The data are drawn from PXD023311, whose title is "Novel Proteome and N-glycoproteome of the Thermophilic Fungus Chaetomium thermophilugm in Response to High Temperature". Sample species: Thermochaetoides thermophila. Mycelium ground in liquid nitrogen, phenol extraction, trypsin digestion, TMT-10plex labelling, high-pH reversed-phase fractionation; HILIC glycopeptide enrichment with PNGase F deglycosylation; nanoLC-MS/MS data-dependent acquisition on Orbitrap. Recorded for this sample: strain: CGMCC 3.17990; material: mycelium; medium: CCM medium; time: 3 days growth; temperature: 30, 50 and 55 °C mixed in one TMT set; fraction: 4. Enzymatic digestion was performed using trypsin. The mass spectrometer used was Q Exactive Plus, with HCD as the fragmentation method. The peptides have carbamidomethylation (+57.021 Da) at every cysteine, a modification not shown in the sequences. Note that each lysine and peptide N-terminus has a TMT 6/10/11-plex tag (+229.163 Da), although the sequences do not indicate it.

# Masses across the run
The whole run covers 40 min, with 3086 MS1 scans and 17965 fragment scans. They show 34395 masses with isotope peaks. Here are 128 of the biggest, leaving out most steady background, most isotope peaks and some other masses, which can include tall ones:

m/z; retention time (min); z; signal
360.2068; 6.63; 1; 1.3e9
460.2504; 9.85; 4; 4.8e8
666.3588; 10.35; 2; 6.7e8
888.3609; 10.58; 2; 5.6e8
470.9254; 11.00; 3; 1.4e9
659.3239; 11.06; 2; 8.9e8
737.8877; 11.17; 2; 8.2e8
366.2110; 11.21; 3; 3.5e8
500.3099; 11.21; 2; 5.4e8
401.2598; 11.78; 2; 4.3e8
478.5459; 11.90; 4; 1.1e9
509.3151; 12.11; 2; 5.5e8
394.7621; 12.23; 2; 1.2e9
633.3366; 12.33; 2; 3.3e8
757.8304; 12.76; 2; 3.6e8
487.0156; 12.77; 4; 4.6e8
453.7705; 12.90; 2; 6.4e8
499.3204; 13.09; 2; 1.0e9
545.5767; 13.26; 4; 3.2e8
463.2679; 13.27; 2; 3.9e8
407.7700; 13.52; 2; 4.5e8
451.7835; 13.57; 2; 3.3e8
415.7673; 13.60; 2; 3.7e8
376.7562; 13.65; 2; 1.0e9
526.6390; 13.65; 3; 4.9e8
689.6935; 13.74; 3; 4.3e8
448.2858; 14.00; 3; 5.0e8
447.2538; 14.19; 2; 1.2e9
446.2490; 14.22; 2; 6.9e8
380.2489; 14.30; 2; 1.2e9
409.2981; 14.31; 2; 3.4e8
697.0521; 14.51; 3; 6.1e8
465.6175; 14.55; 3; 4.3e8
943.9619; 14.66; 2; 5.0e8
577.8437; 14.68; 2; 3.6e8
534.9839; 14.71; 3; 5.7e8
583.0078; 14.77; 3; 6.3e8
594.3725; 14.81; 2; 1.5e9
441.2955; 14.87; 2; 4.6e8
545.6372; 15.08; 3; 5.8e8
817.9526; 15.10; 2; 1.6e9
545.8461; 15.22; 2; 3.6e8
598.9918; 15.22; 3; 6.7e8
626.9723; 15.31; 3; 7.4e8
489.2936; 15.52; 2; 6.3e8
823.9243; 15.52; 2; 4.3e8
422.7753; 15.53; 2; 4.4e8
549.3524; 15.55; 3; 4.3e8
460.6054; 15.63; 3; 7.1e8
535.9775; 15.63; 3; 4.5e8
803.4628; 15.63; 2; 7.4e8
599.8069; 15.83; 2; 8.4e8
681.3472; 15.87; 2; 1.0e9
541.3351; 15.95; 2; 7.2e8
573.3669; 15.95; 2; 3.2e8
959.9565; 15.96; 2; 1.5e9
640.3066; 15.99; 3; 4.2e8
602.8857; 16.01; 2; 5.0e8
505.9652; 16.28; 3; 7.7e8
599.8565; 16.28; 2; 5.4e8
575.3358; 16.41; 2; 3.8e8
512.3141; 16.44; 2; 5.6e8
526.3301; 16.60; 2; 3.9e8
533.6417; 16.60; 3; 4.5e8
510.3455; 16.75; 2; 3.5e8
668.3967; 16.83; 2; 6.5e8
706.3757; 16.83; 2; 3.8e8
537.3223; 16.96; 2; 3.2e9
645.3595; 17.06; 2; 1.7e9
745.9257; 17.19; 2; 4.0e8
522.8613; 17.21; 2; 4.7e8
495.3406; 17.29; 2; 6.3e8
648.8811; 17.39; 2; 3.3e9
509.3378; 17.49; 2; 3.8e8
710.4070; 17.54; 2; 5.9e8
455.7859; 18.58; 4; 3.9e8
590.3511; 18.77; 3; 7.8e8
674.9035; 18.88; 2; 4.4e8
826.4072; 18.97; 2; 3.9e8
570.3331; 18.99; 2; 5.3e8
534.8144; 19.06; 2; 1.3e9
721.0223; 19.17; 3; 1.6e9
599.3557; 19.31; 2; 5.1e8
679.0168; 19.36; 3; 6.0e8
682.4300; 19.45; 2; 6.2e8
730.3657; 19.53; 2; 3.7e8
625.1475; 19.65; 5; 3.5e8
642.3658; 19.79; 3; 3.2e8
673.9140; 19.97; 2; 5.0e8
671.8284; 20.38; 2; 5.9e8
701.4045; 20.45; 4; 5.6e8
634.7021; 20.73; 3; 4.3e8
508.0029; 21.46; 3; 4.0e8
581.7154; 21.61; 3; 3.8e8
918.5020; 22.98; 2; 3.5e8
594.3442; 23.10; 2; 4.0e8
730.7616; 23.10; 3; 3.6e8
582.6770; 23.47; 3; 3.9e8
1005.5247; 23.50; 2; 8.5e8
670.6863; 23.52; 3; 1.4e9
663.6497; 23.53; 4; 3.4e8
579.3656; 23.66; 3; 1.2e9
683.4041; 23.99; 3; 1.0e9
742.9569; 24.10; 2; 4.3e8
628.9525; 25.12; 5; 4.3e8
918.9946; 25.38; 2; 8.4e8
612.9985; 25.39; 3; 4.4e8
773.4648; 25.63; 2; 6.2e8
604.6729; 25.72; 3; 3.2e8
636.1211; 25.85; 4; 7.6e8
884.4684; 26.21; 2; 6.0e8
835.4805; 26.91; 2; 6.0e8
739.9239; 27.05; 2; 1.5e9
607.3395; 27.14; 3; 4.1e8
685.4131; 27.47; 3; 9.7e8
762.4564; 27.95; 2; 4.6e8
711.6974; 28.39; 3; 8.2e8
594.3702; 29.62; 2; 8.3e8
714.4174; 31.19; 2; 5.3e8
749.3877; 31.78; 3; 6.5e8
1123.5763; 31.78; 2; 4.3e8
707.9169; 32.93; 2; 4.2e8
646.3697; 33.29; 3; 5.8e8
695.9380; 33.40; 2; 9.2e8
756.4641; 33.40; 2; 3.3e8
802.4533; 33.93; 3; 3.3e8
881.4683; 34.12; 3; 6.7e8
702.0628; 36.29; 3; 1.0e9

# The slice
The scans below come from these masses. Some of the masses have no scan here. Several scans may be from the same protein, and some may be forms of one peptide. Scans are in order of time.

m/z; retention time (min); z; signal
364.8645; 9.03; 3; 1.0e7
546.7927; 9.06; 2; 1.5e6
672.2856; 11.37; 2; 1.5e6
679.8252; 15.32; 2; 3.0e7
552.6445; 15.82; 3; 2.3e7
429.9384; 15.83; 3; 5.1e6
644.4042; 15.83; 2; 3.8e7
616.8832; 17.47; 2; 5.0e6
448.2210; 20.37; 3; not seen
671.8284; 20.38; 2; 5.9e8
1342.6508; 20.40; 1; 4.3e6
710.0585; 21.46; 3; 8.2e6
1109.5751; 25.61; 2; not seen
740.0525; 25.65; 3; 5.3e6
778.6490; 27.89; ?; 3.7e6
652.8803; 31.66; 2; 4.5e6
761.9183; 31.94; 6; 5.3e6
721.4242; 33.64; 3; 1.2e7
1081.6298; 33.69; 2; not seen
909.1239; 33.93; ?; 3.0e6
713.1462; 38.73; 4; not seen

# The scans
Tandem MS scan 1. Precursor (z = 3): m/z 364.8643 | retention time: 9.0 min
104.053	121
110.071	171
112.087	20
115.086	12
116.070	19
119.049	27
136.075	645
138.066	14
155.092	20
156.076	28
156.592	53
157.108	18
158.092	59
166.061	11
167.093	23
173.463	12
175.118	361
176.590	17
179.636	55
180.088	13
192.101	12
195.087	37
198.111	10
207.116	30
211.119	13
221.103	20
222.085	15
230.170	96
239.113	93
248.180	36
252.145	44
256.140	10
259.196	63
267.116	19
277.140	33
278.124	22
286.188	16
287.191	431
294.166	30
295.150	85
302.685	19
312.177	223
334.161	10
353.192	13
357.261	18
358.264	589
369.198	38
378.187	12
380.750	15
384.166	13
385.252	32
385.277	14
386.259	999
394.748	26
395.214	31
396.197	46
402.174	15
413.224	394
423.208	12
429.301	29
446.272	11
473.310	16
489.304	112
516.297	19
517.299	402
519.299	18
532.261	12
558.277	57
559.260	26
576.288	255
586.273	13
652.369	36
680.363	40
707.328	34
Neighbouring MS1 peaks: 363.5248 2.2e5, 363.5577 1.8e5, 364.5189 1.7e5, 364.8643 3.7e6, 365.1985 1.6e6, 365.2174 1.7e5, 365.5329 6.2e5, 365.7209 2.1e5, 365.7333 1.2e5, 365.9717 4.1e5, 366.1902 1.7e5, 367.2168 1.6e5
Matched peaks: 104.053 (imm. M), 110.071 (imm. H), 112.087 (imm. R-NH3), 136.075 (imm. Y), 156.592 (y2++), 157.108 (y1-H2O), 158.092 (y1-NH3), 175.118 (y1), 198.111 (y3-H2O++), 207.116 (y3++), 211.119 (int TH-CO), 221.103 (int TH-H2O), 230.170 (tag ion), 239.113 (int TH), 259.196 (a1), 287.191 (b1), 294.166 (y2-H2O), 295.150 (y2-NH3), 312.177 (y2), 358.264 (a2), 384.166 (int YTH-H2O), 386.259 (b2), 395.214 (y3-H2O), 396.197 (y3-NH3), 402.174 (int YTH), 413.224 (y3), 489.304 (a3), 517.299 (b3), 558.277 (y4-H2O), 559.260 (y4-NH3), 576.288 (y4), 652.369 (a4), 680.363 (b4), 707.328 (y5)
Best match: GVMYTHR
Match probability: 99%
Alternatives: none close

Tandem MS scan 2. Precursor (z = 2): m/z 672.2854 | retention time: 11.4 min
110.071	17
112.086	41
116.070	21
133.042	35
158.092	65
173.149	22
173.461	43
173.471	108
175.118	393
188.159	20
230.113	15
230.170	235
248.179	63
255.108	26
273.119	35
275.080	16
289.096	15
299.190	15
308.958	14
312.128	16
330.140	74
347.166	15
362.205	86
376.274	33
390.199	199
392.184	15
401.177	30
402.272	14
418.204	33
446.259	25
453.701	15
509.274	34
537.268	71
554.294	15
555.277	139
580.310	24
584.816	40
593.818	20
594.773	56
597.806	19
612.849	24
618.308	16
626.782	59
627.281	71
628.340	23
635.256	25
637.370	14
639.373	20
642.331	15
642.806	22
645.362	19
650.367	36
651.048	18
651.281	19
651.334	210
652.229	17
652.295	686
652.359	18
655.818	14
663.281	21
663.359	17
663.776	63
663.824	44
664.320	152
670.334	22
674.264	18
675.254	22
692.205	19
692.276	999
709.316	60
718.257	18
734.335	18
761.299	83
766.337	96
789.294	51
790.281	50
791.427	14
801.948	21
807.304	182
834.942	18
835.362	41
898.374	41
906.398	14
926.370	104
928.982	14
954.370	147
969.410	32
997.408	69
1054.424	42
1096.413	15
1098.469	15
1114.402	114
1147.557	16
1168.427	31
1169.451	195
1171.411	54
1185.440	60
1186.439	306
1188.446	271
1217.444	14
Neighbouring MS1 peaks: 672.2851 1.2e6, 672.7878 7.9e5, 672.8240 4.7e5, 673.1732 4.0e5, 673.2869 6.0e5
Matched peaks: 112.086 (imm. R-NH3), 133.042 (imm. C(cam)), 158.092 (y1-NH3), 175.118 (y1), 230.170 (tag ion), 273.119 (y2-NH3), 275.080 (int GGC), 289.096 (int GCA), 330.140 (y3-NH3), 347.166 (y3), 362.205 (a1), 390.199 (b1), 401.177 (y4-NH3), 418.204 (y4), 509.274 (a2), 537.268 (b2), 635.256 (y6), 652.295 (b3), 663.281 (precursor-H2O++), 663.776 (precursor-NH3++), 674.264 (y7-H2O), 675.254 (y7-NH3), 692.276 (y7), 709.316 (b4), 766.337 (b5), 789.294 (y8-H2O), 790.281 (y8-NH3), 807.304 (y8), 898.374 (a6), 926.370 (b6), 954.370 (y9), 969.410 (a7), 997.408 (b7), 1054.424 (b8), 1169.451 (b9)
Best match: CFN[Deamidated]GGCAGDR
Match probability: 99%
Alternatives: none close

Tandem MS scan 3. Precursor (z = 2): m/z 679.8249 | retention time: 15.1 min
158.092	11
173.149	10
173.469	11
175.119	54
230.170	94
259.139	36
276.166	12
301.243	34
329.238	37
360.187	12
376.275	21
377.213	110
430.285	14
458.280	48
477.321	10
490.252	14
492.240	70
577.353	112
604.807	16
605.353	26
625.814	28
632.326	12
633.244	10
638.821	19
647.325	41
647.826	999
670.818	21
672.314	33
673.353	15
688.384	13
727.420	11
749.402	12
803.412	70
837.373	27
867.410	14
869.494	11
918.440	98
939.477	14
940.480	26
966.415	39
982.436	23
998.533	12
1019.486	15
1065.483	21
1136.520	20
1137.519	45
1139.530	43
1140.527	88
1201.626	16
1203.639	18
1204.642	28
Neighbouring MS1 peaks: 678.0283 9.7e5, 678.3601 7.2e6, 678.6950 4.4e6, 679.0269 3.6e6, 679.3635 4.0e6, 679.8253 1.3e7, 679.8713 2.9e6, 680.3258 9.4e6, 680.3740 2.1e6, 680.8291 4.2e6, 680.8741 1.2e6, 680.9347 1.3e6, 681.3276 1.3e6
Matched peaks: 158.092 (y1-NH3), 175.119 (y1), 230.170 (tag ion), 259.139 (y2-NH3), 276.166 (y2), 301.243 (a1), 329.238 (b1), 360.187 (y3-NH3), 377.213 (y3), 430.285 (a2), 458.280 (b2), 492.240 (y4), 577.353 (a3), 605.353 (b3), 647.826 (precursor-CH4SO++), 670.818 (precursor-H2O++), 688.384 (b4-CH4SO), 803.412 (b5-CH4SO), 837.373 (y7-CH4SO), 867.410 (b5), 918.440 (b6-CH4SO), 966.415 (y8-CH4SO), 982.436 (b6), 1019.486 (b7-CH4SO), 1065.483 (b7-H2O)
Best match: VEFM[Oxidation]DDTTR
Match probability: 99%
Alternatives: none close
Probably co-isolated: MEAASYTK (2+), giving 376.275 (y1), 477.321 (y2), 490.252 (b2), 632.326 (b4), 727.420 (y4), 869.494 (y6), 998.533 (y7)

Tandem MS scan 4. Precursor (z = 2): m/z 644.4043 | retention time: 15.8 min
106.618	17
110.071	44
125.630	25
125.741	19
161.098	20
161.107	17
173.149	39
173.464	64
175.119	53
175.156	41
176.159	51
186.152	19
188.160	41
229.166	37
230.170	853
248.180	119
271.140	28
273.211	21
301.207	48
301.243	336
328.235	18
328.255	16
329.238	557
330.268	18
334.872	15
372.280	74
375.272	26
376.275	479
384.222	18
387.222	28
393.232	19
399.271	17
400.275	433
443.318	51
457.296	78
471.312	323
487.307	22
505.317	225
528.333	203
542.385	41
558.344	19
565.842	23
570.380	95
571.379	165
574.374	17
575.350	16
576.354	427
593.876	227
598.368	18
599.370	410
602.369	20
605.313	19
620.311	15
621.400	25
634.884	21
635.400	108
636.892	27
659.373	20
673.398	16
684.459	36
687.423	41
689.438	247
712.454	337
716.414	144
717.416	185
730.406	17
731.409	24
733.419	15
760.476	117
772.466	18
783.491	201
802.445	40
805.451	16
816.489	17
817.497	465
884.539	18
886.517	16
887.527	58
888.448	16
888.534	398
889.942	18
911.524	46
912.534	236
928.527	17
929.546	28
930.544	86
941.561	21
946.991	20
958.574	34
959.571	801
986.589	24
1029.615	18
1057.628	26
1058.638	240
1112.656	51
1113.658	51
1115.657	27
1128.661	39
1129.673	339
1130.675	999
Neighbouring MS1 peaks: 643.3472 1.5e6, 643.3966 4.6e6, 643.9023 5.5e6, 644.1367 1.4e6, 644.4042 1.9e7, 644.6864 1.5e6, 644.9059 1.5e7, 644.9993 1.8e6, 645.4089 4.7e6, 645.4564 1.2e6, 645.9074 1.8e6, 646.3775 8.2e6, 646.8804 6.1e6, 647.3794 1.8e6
Matched peaks: 230.170 (tag ion), 271.140 (int AAGA), 301.243 (a1), 329.238 (b1), 372.280 (a2), 376.275 (y1), 400.275 (b2), 443.318 (a3), 471.312 (b3), 487.307 (y2-H2O), 505.317 (y2), 528.333 (b4), 558.344 (y3-H2O), 571.379 (a5), 576.354 (y3), 599.370 (b5), 635.400 (precursor-H2O++), 684.459 (a6), 689.438 (y4), 712.454 (b6), 760.476 (y5), 783.491 (b7), 817.497 (y6), 884.539 (a8), 888.534 (y7), 912.534 (b8), 941.561 (y8-H2O), 959.571 (y8)
Best match: VAAGAIAEK
Match probability: 99%
Alternatives: none close
Probably co-isolated: AVGIPQDK (2+), giving 457.296 (b3), 570.380 (b4), 716.414 (y4), 886.517 (y6)

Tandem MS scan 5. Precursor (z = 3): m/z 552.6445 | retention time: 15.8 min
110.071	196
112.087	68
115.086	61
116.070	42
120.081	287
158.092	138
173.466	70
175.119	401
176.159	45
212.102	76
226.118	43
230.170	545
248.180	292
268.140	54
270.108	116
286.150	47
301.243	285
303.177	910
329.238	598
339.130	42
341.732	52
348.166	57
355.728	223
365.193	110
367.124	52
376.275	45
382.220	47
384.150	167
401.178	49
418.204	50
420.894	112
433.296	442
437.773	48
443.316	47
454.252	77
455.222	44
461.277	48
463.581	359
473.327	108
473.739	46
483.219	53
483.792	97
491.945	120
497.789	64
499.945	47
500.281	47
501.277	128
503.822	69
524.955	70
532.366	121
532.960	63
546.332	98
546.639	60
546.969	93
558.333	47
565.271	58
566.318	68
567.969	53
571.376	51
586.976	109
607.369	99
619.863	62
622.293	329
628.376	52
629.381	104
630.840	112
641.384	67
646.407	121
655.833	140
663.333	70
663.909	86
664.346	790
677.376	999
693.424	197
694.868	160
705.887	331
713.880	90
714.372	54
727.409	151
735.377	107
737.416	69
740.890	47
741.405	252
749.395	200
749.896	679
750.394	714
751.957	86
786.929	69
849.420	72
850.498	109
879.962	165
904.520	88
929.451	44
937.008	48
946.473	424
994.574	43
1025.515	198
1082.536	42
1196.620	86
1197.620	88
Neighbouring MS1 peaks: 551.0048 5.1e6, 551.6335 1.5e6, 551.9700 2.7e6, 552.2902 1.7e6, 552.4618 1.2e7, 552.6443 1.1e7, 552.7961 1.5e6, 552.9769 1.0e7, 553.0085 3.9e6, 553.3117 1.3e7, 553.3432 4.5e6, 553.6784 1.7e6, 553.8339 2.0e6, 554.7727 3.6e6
Matched peaks: 112.087 (imm. R-NH3), 120.081 (imm. F), 158.092 (y1-NH3), 175.119 (y1), 212.102 (int PN), 226.118 (int PQ), 230.170 (tag ion), 286.150 (y3-NH3), 301.243 (a1), 303.177 (y3), 329.238 (b1), 355.728 (b4++), 382.220 (int PQR), 401.178 (y4-NH3), 418.204 (y4), 461.277 (b6++), 473.739 (y9++), 546.332 (b8++), 546.639 (precursor-H2O+++), 546.969 (precursor-NH3+++), 565.271 (y5), 619.863 (b9++), 622.293 (y6), 655.833 (y12-NH3++), 664.346 (y12++), 677.376 (b10++), 693.424 (b4-NH3), 705.887 (b11++), 735.377 (y7), 741.405 (b12++), 849.420 (y8), 904.520 (b6-NH3), 929.451 (y9-NH3), 946.473 (y9)
Best match: VPQRPNIGFDGAR
Match probability: 99%
Alternatives: none close

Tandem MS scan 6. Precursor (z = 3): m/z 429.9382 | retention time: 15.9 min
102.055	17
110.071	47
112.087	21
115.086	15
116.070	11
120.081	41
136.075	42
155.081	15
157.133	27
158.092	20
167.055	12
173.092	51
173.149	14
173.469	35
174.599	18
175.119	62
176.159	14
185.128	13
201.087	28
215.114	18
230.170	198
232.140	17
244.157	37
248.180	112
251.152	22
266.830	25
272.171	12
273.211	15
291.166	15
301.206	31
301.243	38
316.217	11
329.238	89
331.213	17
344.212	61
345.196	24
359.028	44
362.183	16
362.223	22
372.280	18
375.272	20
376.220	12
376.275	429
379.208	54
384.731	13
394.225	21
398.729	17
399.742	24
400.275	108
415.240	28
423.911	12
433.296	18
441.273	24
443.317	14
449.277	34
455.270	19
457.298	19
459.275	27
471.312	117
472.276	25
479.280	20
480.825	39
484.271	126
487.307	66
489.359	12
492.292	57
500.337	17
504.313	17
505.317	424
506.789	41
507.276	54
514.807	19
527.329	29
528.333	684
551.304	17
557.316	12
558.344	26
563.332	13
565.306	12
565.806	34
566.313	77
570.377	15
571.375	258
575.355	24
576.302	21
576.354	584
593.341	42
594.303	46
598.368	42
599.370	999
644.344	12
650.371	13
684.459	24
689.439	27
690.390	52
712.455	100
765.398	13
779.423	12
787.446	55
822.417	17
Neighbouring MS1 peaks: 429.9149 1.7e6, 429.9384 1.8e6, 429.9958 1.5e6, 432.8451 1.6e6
Same neutral mass as scan 4, in a different charge state and at about the same time. Recurring here: scan 4's b3, b4, b5, b6, y1, y2, y3 and y4.
Matched peaks: 102.055 (imm. E), 157.133 (int AI-CO), 173.092 (int AE-CO), 185.128 (int AI), 201.087 (int AE), 230.170 (tag ion), 244.157 (y2-H2O++), 301.243 (a1), 329.238 (b1), 372.280 (a2), 376.275 (y1), 400.275 (b2), 443.317 (a3), 471.312 (b3), 487.307 (y2-H2O), 500.337 (a4), 505.317 (y2), 528.333 (b4), 558.344 (y3-H2O), 571.375 (a5), 576.354 (y3), 599.370 (b5), 684.459 (a6), 689.439 (y4), 712.455 (b6)
Best match: VAAGAIAEK
Match probability: 99%
Alternatives: none close

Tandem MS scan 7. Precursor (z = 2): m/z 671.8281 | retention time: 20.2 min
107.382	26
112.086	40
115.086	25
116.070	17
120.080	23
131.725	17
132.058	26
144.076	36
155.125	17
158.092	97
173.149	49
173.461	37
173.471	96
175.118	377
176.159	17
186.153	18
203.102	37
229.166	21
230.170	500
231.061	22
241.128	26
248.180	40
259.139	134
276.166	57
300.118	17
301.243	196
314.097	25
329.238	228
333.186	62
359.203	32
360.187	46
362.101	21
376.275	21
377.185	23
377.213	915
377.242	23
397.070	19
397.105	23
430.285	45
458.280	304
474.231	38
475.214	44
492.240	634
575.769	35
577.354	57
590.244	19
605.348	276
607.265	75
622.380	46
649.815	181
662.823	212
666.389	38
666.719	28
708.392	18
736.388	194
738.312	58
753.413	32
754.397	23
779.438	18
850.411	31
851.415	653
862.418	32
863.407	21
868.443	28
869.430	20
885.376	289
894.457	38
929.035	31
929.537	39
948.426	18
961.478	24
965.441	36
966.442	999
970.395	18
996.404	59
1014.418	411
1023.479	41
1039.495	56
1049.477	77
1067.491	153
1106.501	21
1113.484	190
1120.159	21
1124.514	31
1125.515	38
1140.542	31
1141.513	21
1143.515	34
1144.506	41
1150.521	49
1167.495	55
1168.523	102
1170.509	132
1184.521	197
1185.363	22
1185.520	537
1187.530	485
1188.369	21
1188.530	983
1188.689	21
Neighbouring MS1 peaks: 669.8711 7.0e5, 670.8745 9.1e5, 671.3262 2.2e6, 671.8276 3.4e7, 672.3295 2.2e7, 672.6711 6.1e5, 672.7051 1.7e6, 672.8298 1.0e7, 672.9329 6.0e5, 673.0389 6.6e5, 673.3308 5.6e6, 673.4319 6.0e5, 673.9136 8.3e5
Relative to scan 3, the neutral mass is about 15.99 Da lighter. Shared peaks include that scan's b1, b2, b3, y1, y2, y3 and y4. Moved by the same mass: scan 3's b5 to 851.415, b6 to 966.442.
Matched peaks: 112.086 (imm. R-NH3), 120.080 (imm. F), 158.092 (y1-NH3), 175.118 (y1), 203.102 (int TT), 230.170 (tag ion), 231.061 (int DD), 259.139 (y2-NH3), 276.166 (y2), 301.243 (a1), 329.238 (b1), 359.203 (y3-H2O), 360.187 (y3-NH3), 362.101 (int MDD), 377.213 (y3), 430.285 (a2), 458.280 (b2), 474.231 (y4-H2O), 475.214 (y4-NH3), 492.240 (y4), 577.354 (a3), 590.244 (y5-NH3), 605.348 (b3), 607.265 (y5), 662.823 (precursor-H2O++), 708.392 (a4), 736.388 (b4), 738.312 (y6), 851.415 (b5), 885.376 (y7), 948.426 (b6-H2O), 966.442 (b6), 996.404 (y8-H2O), 1014.418 (y8), 1039.495 (a7), 1049.477 (b7-H2O), 1067.491 (b7), 1150.521 (b8-H2O)
Best match: VEFMDDTTR
Match probability: 99%
Alternatives: none close

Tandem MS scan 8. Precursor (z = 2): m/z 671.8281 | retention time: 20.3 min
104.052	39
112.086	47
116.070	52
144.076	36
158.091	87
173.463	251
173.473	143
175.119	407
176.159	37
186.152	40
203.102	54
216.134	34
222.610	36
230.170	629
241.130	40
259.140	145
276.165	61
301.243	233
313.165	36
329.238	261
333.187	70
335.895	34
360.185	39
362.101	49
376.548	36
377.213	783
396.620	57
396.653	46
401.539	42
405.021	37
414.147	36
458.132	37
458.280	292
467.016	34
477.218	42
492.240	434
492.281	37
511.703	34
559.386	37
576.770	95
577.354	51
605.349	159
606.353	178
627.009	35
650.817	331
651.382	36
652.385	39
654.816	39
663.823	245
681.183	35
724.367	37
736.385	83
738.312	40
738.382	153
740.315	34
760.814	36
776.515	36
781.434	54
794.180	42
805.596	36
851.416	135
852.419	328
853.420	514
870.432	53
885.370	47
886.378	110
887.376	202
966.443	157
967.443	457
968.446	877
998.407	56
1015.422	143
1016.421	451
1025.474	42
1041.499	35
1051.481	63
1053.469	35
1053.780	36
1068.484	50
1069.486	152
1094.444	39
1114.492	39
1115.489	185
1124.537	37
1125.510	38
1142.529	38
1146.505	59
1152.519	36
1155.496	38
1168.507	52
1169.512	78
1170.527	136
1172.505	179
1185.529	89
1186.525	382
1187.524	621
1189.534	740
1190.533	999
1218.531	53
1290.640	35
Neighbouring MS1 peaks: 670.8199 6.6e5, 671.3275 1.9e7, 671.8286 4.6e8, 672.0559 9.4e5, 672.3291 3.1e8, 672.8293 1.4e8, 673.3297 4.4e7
Same precursor as scan 7 and at about the same time. The peaks in common include that scan's b5, b6, y1, y2, y3, y4, y6 and y7.
Matched peaks: 104.052 (imm. M), 112.086 (imm. R-NH3), 158.091 (y1-NH3), 175.119 (y1), 230.170 (tag ion), 259.140 (y2-NH3), 276.165 (y2), 301.243 (a1), 329.238 (b1), 360.185 (y3-NH3), 362.101 (int MDD), 377.213 (y3), 458.280 (b2), 492.240 (y4), 577.354 (a3), 605.349 (b3), 736.385 (b4), 738.312 (y6), 851.416 (b5), 885.370 (y7), 966.443 (b6)
Best match: VEFMDDTTR
Match probability: 99%
Alternatives: none close

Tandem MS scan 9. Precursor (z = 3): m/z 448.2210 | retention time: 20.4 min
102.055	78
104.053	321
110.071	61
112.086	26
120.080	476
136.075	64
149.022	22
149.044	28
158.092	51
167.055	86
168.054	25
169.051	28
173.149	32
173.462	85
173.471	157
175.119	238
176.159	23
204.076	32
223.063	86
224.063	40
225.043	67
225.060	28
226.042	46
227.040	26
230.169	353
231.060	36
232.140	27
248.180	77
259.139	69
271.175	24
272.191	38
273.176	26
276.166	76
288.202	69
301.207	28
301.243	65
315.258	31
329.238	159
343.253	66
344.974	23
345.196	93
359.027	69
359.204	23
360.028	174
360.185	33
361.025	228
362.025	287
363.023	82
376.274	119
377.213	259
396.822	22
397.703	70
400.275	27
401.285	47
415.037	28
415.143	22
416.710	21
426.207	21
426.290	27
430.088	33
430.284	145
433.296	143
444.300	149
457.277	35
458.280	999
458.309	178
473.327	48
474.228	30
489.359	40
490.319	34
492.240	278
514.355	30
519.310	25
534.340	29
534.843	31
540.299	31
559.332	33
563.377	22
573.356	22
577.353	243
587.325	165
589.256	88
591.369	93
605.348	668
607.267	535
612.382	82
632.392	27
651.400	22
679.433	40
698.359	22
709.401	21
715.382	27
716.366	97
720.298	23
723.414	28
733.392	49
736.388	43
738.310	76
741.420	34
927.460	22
The same neutral mass as scan 7, in a different charge state and at about the same time. The peaks in common include that scan's b3, b4, y1, y2, y3, y4, y5 and y6.
Matched peaks: 102.055 (imm. E), 104.053 (imm. M), 112.086 (imm. R-NH3), 120.080 (imm. F), 158.092 (y1-NH3), 175.119 (y1), 230.169 (tag ion), 231.060 (int DD), 259.139 (y2-NH3), 276.166 (y2), 301.243 (a1), 329.238 (b1), 359.204 (y3-H2O), 360.185 (y3-NH3), 377.213 (y3), 430.284 (a2), 458.280 (b2), 474.228 (y4-H2O), 492.240 (y4), 577.353 (a3), 589.256 (y5-H2O), 605.348 (b3), 607.267 (y5), 720.298 (y6-H2O), 736.388 (b4), 738.310 (y6)
Best match: VEFMDDTTR
Match probability: 99%
Alternatives: none close

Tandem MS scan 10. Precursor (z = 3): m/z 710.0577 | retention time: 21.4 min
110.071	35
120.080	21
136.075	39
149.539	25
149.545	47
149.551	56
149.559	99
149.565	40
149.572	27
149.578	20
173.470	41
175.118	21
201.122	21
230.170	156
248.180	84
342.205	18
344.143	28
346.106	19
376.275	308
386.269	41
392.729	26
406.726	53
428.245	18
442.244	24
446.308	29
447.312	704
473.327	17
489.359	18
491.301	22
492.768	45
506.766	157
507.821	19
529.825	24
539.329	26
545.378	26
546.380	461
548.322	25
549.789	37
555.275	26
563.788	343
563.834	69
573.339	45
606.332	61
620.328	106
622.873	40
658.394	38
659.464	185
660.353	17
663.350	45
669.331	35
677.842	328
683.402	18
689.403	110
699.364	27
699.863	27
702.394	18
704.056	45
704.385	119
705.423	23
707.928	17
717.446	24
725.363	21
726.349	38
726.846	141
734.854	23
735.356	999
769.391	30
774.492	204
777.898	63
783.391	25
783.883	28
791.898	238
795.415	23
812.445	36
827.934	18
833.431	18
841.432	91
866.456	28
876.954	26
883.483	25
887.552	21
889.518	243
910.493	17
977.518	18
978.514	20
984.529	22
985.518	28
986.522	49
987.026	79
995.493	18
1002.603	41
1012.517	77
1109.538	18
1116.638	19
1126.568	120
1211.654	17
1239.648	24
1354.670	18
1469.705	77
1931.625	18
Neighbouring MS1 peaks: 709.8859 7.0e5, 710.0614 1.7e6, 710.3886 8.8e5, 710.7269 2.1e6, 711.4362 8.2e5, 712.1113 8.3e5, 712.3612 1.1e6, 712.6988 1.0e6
Matched peaks: 230.170 (tag ion), 342.205 (b4++), 344.143 (int LDD), 376.275 (y1), 386.269 (b1), 406.726 (b5++), 442.244 (b6++), 447.312 (y2), 506.766 (b7++), 546.380 (y3), 555.275 (b8-NH3++), 563.788 (b8++), 620.328 (b9++), 659.464 (y4), 669.331 (b10-NH3++), 677.842 (b10++), 683.402 (b4), 704.056 (precursor-H2O+++), 704.385 (precursor-NH3+++), 726.349 (b11-H2O++), 726.846 (b11-NH3++), 735.356 (b11++), 774.492 (y5), 783.391 (b12-NH3++), 791.898 (b12++), 795.415 (b5-NH3), 812.445 (b5), 841.432 (b13++), 866.456 (b6-NH3), 876.954 (b14++), 883.483 (b6), 889.518 (y6), 984.529 (a7), 995.493 (b7-NH3), 1002.603 (y7), 1012.517 (b7), 1109.538 (b8-NH3), 1116.638 (y8), 1126.568 (b8), 1211.654 (a9), 1239.648 (b9), 1354.670 (b10), 1469.705 (b11)
Best match: RPAEEAENLDDLVAK
Match probability: 99%
Alternatives: none close

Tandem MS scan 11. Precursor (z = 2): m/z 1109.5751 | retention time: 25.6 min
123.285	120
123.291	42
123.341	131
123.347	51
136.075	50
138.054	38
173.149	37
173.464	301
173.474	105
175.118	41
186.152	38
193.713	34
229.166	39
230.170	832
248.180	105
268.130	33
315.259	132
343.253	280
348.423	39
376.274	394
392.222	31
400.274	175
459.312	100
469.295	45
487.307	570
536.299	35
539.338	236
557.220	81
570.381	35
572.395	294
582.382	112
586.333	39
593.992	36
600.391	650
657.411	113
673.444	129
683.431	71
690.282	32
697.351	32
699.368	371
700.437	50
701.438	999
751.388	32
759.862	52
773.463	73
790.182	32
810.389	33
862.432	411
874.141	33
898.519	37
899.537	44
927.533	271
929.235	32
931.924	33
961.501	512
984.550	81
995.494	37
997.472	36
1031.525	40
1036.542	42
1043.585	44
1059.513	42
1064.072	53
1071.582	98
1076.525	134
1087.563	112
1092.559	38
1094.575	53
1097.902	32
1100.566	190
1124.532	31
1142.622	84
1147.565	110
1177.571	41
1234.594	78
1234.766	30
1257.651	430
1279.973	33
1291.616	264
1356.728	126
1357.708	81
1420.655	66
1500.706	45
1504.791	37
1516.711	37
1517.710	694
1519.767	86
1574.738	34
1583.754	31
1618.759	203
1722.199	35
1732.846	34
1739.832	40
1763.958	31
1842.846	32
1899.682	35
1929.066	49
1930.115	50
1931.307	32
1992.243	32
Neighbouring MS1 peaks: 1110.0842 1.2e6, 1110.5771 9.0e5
Matched peaks: 136.075 (imm. Y), 230.170 (tag ion), 315.259 (a1), 343.253 (b1), 376.274 (y1), 400.274 (b2), 459.312 (a3), 469.295 (b3-H2O), 487.307 (b3), 539.338 (y2), 557.220 (int PEGSAD), 572.395 (a4), 582.382 (b4-H2O), 600.391 (b4), 673.444 (a5), 683.431 (b5-H2O), 699.368 (y3), 701.438 (b5), 862.432 (y4), 899.537 (a7), 927.533 (b7), 961.501 (y5), 984.550 (b8), 1043.585 (a9), 1071.582 (b9), 1076.525 (y6), 1100.566 (precursor-H2O++), 1142.622 (b10), 1147.565 (y7), 1234.594 (y8), 1257.651 (b11), 1291.616 (y9), 1356.728 (b12), 1420.655 (y10), 1517.710 (y11), 1519.767 (b13), 1618.759 (y12)
Best match: LGSITPEGSADVYCYK
Match probability: 99%
Alternatives: none close

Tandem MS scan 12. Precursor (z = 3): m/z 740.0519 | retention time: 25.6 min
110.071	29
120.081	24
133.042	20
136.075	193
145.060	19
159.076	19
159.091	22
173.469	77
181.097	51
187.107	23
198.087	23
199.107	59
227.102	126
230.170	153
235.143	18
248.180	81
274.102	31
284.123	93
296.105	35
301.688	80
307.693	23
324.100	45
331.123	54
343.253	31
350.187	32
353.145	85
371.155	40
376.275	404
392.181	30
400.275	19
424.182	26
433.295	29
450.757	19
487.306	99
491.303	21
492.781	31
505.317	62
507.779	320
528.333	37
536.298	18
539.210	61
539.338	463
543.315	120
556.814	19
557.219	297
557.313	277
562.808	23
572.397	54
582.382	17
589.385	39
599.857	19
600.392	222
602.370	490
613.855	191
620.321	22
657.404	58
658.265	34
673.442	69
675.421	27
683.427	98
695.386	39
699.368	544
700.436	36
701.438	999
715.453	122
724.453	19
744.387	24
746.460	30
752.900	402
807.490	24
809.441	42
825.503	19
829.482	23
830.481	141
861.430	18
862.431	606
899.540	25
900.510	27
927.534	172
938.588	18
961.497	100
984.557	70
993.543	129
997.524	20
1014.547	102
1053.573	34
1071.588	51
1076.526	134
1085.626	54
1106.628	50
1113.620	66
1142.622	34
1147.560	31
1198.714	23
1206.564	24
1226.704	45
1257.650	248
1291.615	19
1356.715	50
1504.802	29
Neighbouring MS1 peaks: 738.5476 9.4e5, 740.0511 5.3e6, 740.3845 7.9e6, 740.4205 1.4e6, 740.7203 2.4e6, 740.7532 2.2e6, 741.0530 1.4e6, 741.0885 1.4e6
The same neutral mass as scan 11, at another charge and at about the same time. Shared peaks include scan 11's y1, y2, y3, y4, y5, y6, y7 and y9.
Matched peaks: 133.042 (imm. C(cam)), 136.075 (imm. Y), 145.060 (int GS), 159.076 (int SA), 181.097 (int TP-H2O), 199.107 (int TP), 227.102 (int PE), 230.170 (tag ion), 274.102 (int EGS), 284.123 (int PEG), 296.105 (int YC-CO), 324.100 (int YC), 331.123 (int GSAD), 343.253 (b1), 350.187 (y3++), 371.155 (int PEGS), 376.275 (y1), 400.275 (b2), 487.306 (b3), 539.338 (y2), 557.219 (int PEGSAD), 572.397 (a4), 582.382 (b4-H2O), 600.392 (b4), 673.442 (a5), 683.427 (b5-H2O), 699.368 (y3), 701.438 (b5), 862.431 (y4), 899.540 (a7), 927.534 (b7), 961.497 (y5), 984.557 (b8), 1053.573 (b9-H2O), 1071.588 (b9), 1076.526 (y6), 1142.622 (b10), 1147.560 (y7), 1257.650 (b11), 1291.615 (y9), 1356.715 (b12)
Best match: LGSITPEGSADVYCYK
Match probability: 99%
Alternatives: none close

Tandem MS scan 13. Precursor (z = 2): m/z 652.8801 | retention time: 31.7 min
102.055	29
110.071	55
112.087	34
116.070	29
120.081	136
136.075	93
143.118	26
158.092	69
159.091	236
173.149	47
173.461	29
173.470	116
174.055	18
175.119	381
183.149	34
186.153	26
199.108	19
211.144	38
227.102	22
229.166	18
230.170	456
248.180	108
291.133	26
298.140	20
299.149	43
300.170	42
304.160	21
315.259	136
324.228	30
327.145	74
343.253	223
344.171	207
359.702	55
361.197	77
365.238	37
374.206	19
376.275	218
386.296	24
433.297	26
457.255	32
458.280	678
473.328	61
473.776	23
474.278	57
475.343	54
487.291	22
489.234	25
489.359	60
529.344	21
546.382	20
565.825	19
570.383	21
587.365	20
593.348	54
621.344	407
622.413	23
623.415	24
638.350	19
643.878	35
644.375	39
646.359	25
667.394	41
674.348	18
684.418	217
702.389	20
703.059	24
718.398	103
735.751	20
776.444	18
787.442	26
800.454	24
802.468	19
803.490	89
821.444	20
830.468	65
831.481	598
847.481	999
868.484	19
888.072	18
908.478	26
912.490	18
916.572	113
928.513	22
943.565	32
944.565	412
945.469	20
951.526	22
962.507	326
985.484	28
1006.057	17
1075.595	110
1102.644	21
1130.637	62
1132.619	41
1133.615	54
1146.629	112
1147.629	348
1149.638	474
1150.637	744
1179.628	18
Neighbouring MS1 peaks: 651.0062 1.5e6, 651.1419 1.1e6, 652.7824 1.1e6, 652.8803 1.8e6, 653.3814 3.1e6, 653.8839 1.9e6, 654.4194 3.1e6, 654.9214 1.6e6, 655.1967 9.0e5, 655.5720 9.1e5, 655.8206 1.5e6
Matched peaks: 112.087 (imm. R-NH3), 136.075 (imm. Y), 158.092 (y1-NH3), 159.091 (imm. W), 175.119 (y1), 183.149 (int PL-CO), 211.144 (int PL), 230.170 (tag ion), 300.170 (int IW), 315.259 (a1), 324.228 (int PLI), 343.253 (b1), 344.171 (y2-NH3), 361.197 (y2), 374.206 (int YPL), 457.255 (y3-NH3), 458.280 (b2), 474.278 (y3), 487.291 (int YPLI), 489.234 (int DYPL), 587.365 (y4), 593.348 (a3), 621.344 (b3), 643.878 (precursor-H2O++), 644.375 (precursor-H2O++ isotope), 667.394 (y5-NH3), 684.418 (y5), 718.398 (b4), 803.490 (a5), 831.481 (b5), 847.481 (y6), 916.572 (a6), 944.565 (b6), 962.507 (y7), 1102.644 (a7), 1130.637 (b7)
Best match: IDYPLIWR
Match probability: 99%
Alternatives: none close

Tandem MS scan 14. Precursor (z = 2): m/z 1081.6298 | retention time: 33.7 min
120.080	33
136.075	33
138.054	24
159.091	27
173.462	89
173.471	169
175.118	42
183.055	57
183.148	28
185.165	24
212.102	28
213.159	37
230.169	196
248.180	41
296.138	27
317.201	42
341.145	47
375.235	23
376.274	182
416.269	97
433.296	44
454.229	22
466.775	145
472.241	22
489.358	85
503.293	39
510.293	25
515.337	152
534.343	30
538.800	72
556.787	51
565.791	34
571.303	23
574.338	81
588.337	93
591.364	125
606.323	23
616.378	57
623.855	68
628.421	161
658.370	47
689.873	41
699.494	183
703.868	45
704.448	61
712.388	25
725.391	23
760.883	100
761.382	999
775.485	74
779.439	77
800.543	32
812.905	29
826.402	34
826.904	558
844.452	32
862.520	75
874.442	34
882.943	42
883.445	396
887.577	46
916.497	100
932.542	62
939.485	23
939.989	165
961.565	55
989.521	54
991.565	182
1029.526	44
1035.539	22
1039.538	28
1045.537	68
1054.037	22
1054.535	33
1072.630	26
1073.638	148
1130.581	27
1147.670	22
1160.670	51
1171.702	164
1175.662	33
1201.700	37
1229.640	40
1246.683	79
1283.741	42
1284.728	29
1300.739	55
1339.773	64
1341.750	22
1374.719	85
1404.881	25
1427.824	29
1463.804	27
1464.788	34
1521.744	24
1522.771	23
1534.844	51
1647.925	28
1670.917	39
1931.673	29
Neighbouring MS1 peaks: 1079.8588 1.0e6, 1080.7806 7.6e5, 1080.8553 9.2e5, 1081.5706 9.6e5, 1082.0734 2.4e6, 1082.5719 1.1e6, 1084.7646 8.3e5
Matched peaks: 136.075 (imm. Y), 159.091 (imm. W), 230.169 (tag ion), 317.201 (b1), 376.274 (y1), 416.269 (b2), 433.296 (y2), 515.337 (b3), 534.343 (y3), 574.338 (y4-NH3), 591.364 (y4), 628.421 (b4), 704.448 (y5), 775.485 (y6), 862.520 (b6), 961.565 (y7), 991.565 (b7), 1072.630 (precursor-H2O++), 1171.702 (y9), 1201.700 (b9), 1300.739 (y10), 1463.804 (y11), 1534.844 (y12), 1647.925 (y13)
Best match: SVVIAYEPIWAIGTGK
Match probability: 99%
Alternatives: none close

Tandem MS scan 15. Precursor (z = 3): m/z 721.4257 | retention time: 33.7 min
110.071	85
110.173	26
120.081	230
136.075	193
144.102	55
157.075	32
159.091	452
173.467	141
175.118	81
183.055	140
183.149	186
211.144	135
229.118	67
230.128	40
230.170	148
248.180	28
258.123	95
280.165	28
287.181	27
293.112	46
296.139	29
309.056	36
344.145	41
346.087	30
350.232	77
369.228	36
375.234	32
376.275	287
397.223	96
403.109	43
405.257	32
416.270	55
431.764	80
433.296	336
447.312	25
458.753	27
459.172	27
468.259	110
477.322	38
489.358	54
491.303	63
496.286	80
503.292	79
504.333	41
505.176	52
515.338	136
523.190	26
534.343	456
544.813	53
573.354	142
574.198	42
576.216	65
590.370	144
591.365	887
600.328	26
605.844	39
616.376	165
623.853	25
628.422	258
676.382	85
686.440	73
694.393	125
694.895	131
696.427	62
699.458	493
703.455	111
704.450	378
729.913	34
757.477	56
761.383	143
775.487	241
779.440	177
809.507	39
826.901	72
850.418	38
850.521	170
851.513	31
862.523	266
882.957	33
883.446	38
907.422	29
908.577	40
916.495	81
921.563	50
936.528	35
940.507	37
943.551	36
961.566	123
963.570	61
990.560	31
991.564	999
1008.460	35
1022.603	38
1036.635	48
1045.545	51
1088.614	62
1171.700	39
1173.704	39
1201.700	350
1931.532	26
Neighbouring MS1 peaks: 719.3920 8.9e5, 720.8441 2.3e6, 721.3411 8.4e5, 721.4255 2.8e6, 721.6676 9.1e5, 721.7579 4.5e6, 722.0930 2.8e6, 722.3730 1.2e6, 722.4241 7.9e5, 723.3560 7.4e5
Same neutral mass as scan 14, in a different charge state and at about the same time. Recurring here: that scan's y1, y2, y3, y4, y5, y6, y7 and y9.
Matched peaks: 136.075 (imm. Y), 159.091 (imm. W), 183.149 (int PI-CO), 211.144 (int PI), 230.128 (int WA-CO), 230.170 (tag ion), 258.123 (int WA), 287.181 (y4-H2O++), 293.112 (int YE), 376.275 (y1), 397.223 (int PIW), 416.270 (b2), 433.296 (y2), 468.259 (int PIWA), 515.338 (b3), 534.343 (y3), 573.354 (y4-H2O), 591.365 (y4), 628.422 (b4), 686.440 (y5-H2O), 699.458 (b5), 704.450 (y5), 757.477 (y6-H2O), 775.487 (y6), 862.523 (b6), 943.551 (y7-H2O), 961.566 (y7), 963.570 (a7), 991.564 (b7), 1088.614 (b8), 1171.700 (y9), 1173.704 (a9), 1201.700 (b9)
Best match: SVVIAYEPIWAIGTGK
Match probability: 99%
Alternatives: none close

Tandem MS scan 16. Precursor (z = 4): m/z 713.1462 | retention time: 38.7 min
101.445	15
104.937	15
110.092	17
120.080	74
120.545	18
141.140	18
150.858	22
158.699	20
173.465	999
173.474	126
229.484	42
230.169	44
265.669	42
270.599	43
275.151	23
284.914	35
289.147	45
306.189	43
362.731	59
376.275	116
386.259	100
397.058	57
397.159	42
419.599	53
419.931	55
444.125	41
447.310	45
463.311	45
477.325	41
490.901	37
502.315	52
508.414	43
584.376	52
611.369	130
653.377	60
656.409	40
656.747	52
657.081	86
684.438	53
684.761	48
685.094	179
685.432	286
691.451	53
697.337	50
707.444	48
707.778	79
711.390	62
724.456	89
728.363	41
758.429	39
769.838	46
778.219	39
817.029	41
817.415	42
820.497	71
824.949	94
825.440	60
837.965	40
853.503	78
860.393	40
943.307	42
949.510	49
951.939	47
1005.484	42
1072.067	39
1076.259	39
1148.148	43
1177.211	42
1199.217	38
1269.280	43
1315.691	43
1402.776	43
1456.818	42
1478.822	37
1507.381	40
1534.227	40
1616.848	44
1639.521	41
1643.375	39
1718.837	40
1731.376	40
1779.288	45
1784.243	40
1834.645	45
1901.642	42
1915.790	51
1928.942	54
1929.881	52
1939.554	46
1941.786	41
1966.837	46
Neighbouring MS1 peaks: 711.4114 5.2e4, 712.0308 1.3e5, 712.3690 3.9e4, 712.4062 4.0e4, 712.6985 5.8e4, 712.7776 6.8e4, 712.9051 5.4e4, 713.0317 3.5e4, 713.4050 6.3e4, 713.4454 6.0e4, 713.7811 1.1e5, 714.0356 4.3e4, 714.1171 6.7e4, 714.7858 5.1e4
Matched peaks: none
Best match: not identified

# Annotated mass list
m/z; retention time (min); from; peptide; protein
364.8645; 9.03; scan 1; GVMYTHR; Uncharacterized protein (G0SHK7)
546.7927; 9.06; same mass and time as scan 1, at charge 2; GVMYTHR; Uncharacterized protein (G0SHK7)
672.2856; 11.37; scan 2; CFN[Deamidated]GGCAGDR; Ubiquitin carboxyl-terminal hydrolase (G0S9W4)
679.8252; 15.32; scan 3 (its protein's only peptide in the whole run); VEFM[Oxidation]DDTTR; 40S ribosomal protein S28-like protein (G0S9M9) (rests on one peptide)
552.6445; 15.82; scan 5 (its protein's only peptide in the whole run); VPQRPNIGFDGAR; CBM1 domain-containing protein (G0S3N4) (rests on one peptide)
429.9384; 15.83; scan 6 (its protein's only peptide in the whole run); VAAGAIAEK; Chorismate synthase (G0S202) (rests on one peptide)
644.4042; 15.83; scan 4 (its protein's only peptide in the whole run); VAAGAIAEK; Chorismate synthase (G0S202) (rests on one peptide)
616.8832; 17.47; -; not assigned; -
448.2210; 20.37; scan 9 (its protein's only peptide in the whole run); VEFMDDTTR; 40S ribosomal protein S28-like protein (G0S9M9) (rests on one peptide)
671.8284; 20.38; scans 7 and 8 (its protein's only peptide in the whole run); VEFMDDTTR; 40S ribosomal protein S28-like protein (G0S9M9) (rests on one peptide)
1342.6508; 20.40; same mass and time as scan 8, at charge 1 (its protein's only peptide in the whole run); VEFMDDTTR; 40S ribosomal protein S28-like protein (G0S9M9) (rests on one peptide)
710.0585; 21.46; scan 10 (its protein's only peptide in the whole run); RPAEEAENLDDLVAK; FPR4 (rests on one peptide)
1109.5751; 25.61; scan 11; LGSITPEGSADVYCYK; Ubiquitin carboxyl-terminal hydrolase (G0S9W4)
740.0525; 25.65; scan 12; LGSITPEGSADVYCYK; Ubiquitin carboxyl-terminal hydrolase (G0S9W4)
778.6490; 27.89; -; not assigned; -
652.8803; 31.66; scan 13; IDYPLIWR; Uncharacterized protein (G0SHK7)
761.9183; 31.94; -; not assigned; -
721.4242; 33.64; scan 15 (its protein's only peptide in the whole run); SVVIAYEPIWAIGTGK; Triosephosphate isomerase (G0S613) (rests on one peptide)
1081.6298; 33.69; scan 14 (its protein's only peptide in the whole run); SVVIAYEPIWAIGTGK; Triosephosphate isomerase (G0S613) (rests on one peptide)
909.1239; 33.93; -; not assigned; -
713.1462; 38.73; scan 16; not assigned; -

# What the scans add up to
- Scans 1 and 13: 2 peptides of Uncharacterized protein (CTHT_0070380, G0SHK7, Chaetomium thermophilum). These scans cover residues 223-229 and 284-291 of its 582 residues.
- Scans 2, 11 and 12: 2 peptides of Ubiquitin carboxyl-terminal hydrolase (CTHT_0047410, G0S9W4, Chaetomium thermophilum). These scans cover residues 44-53 and 222-237 of its 774 residues.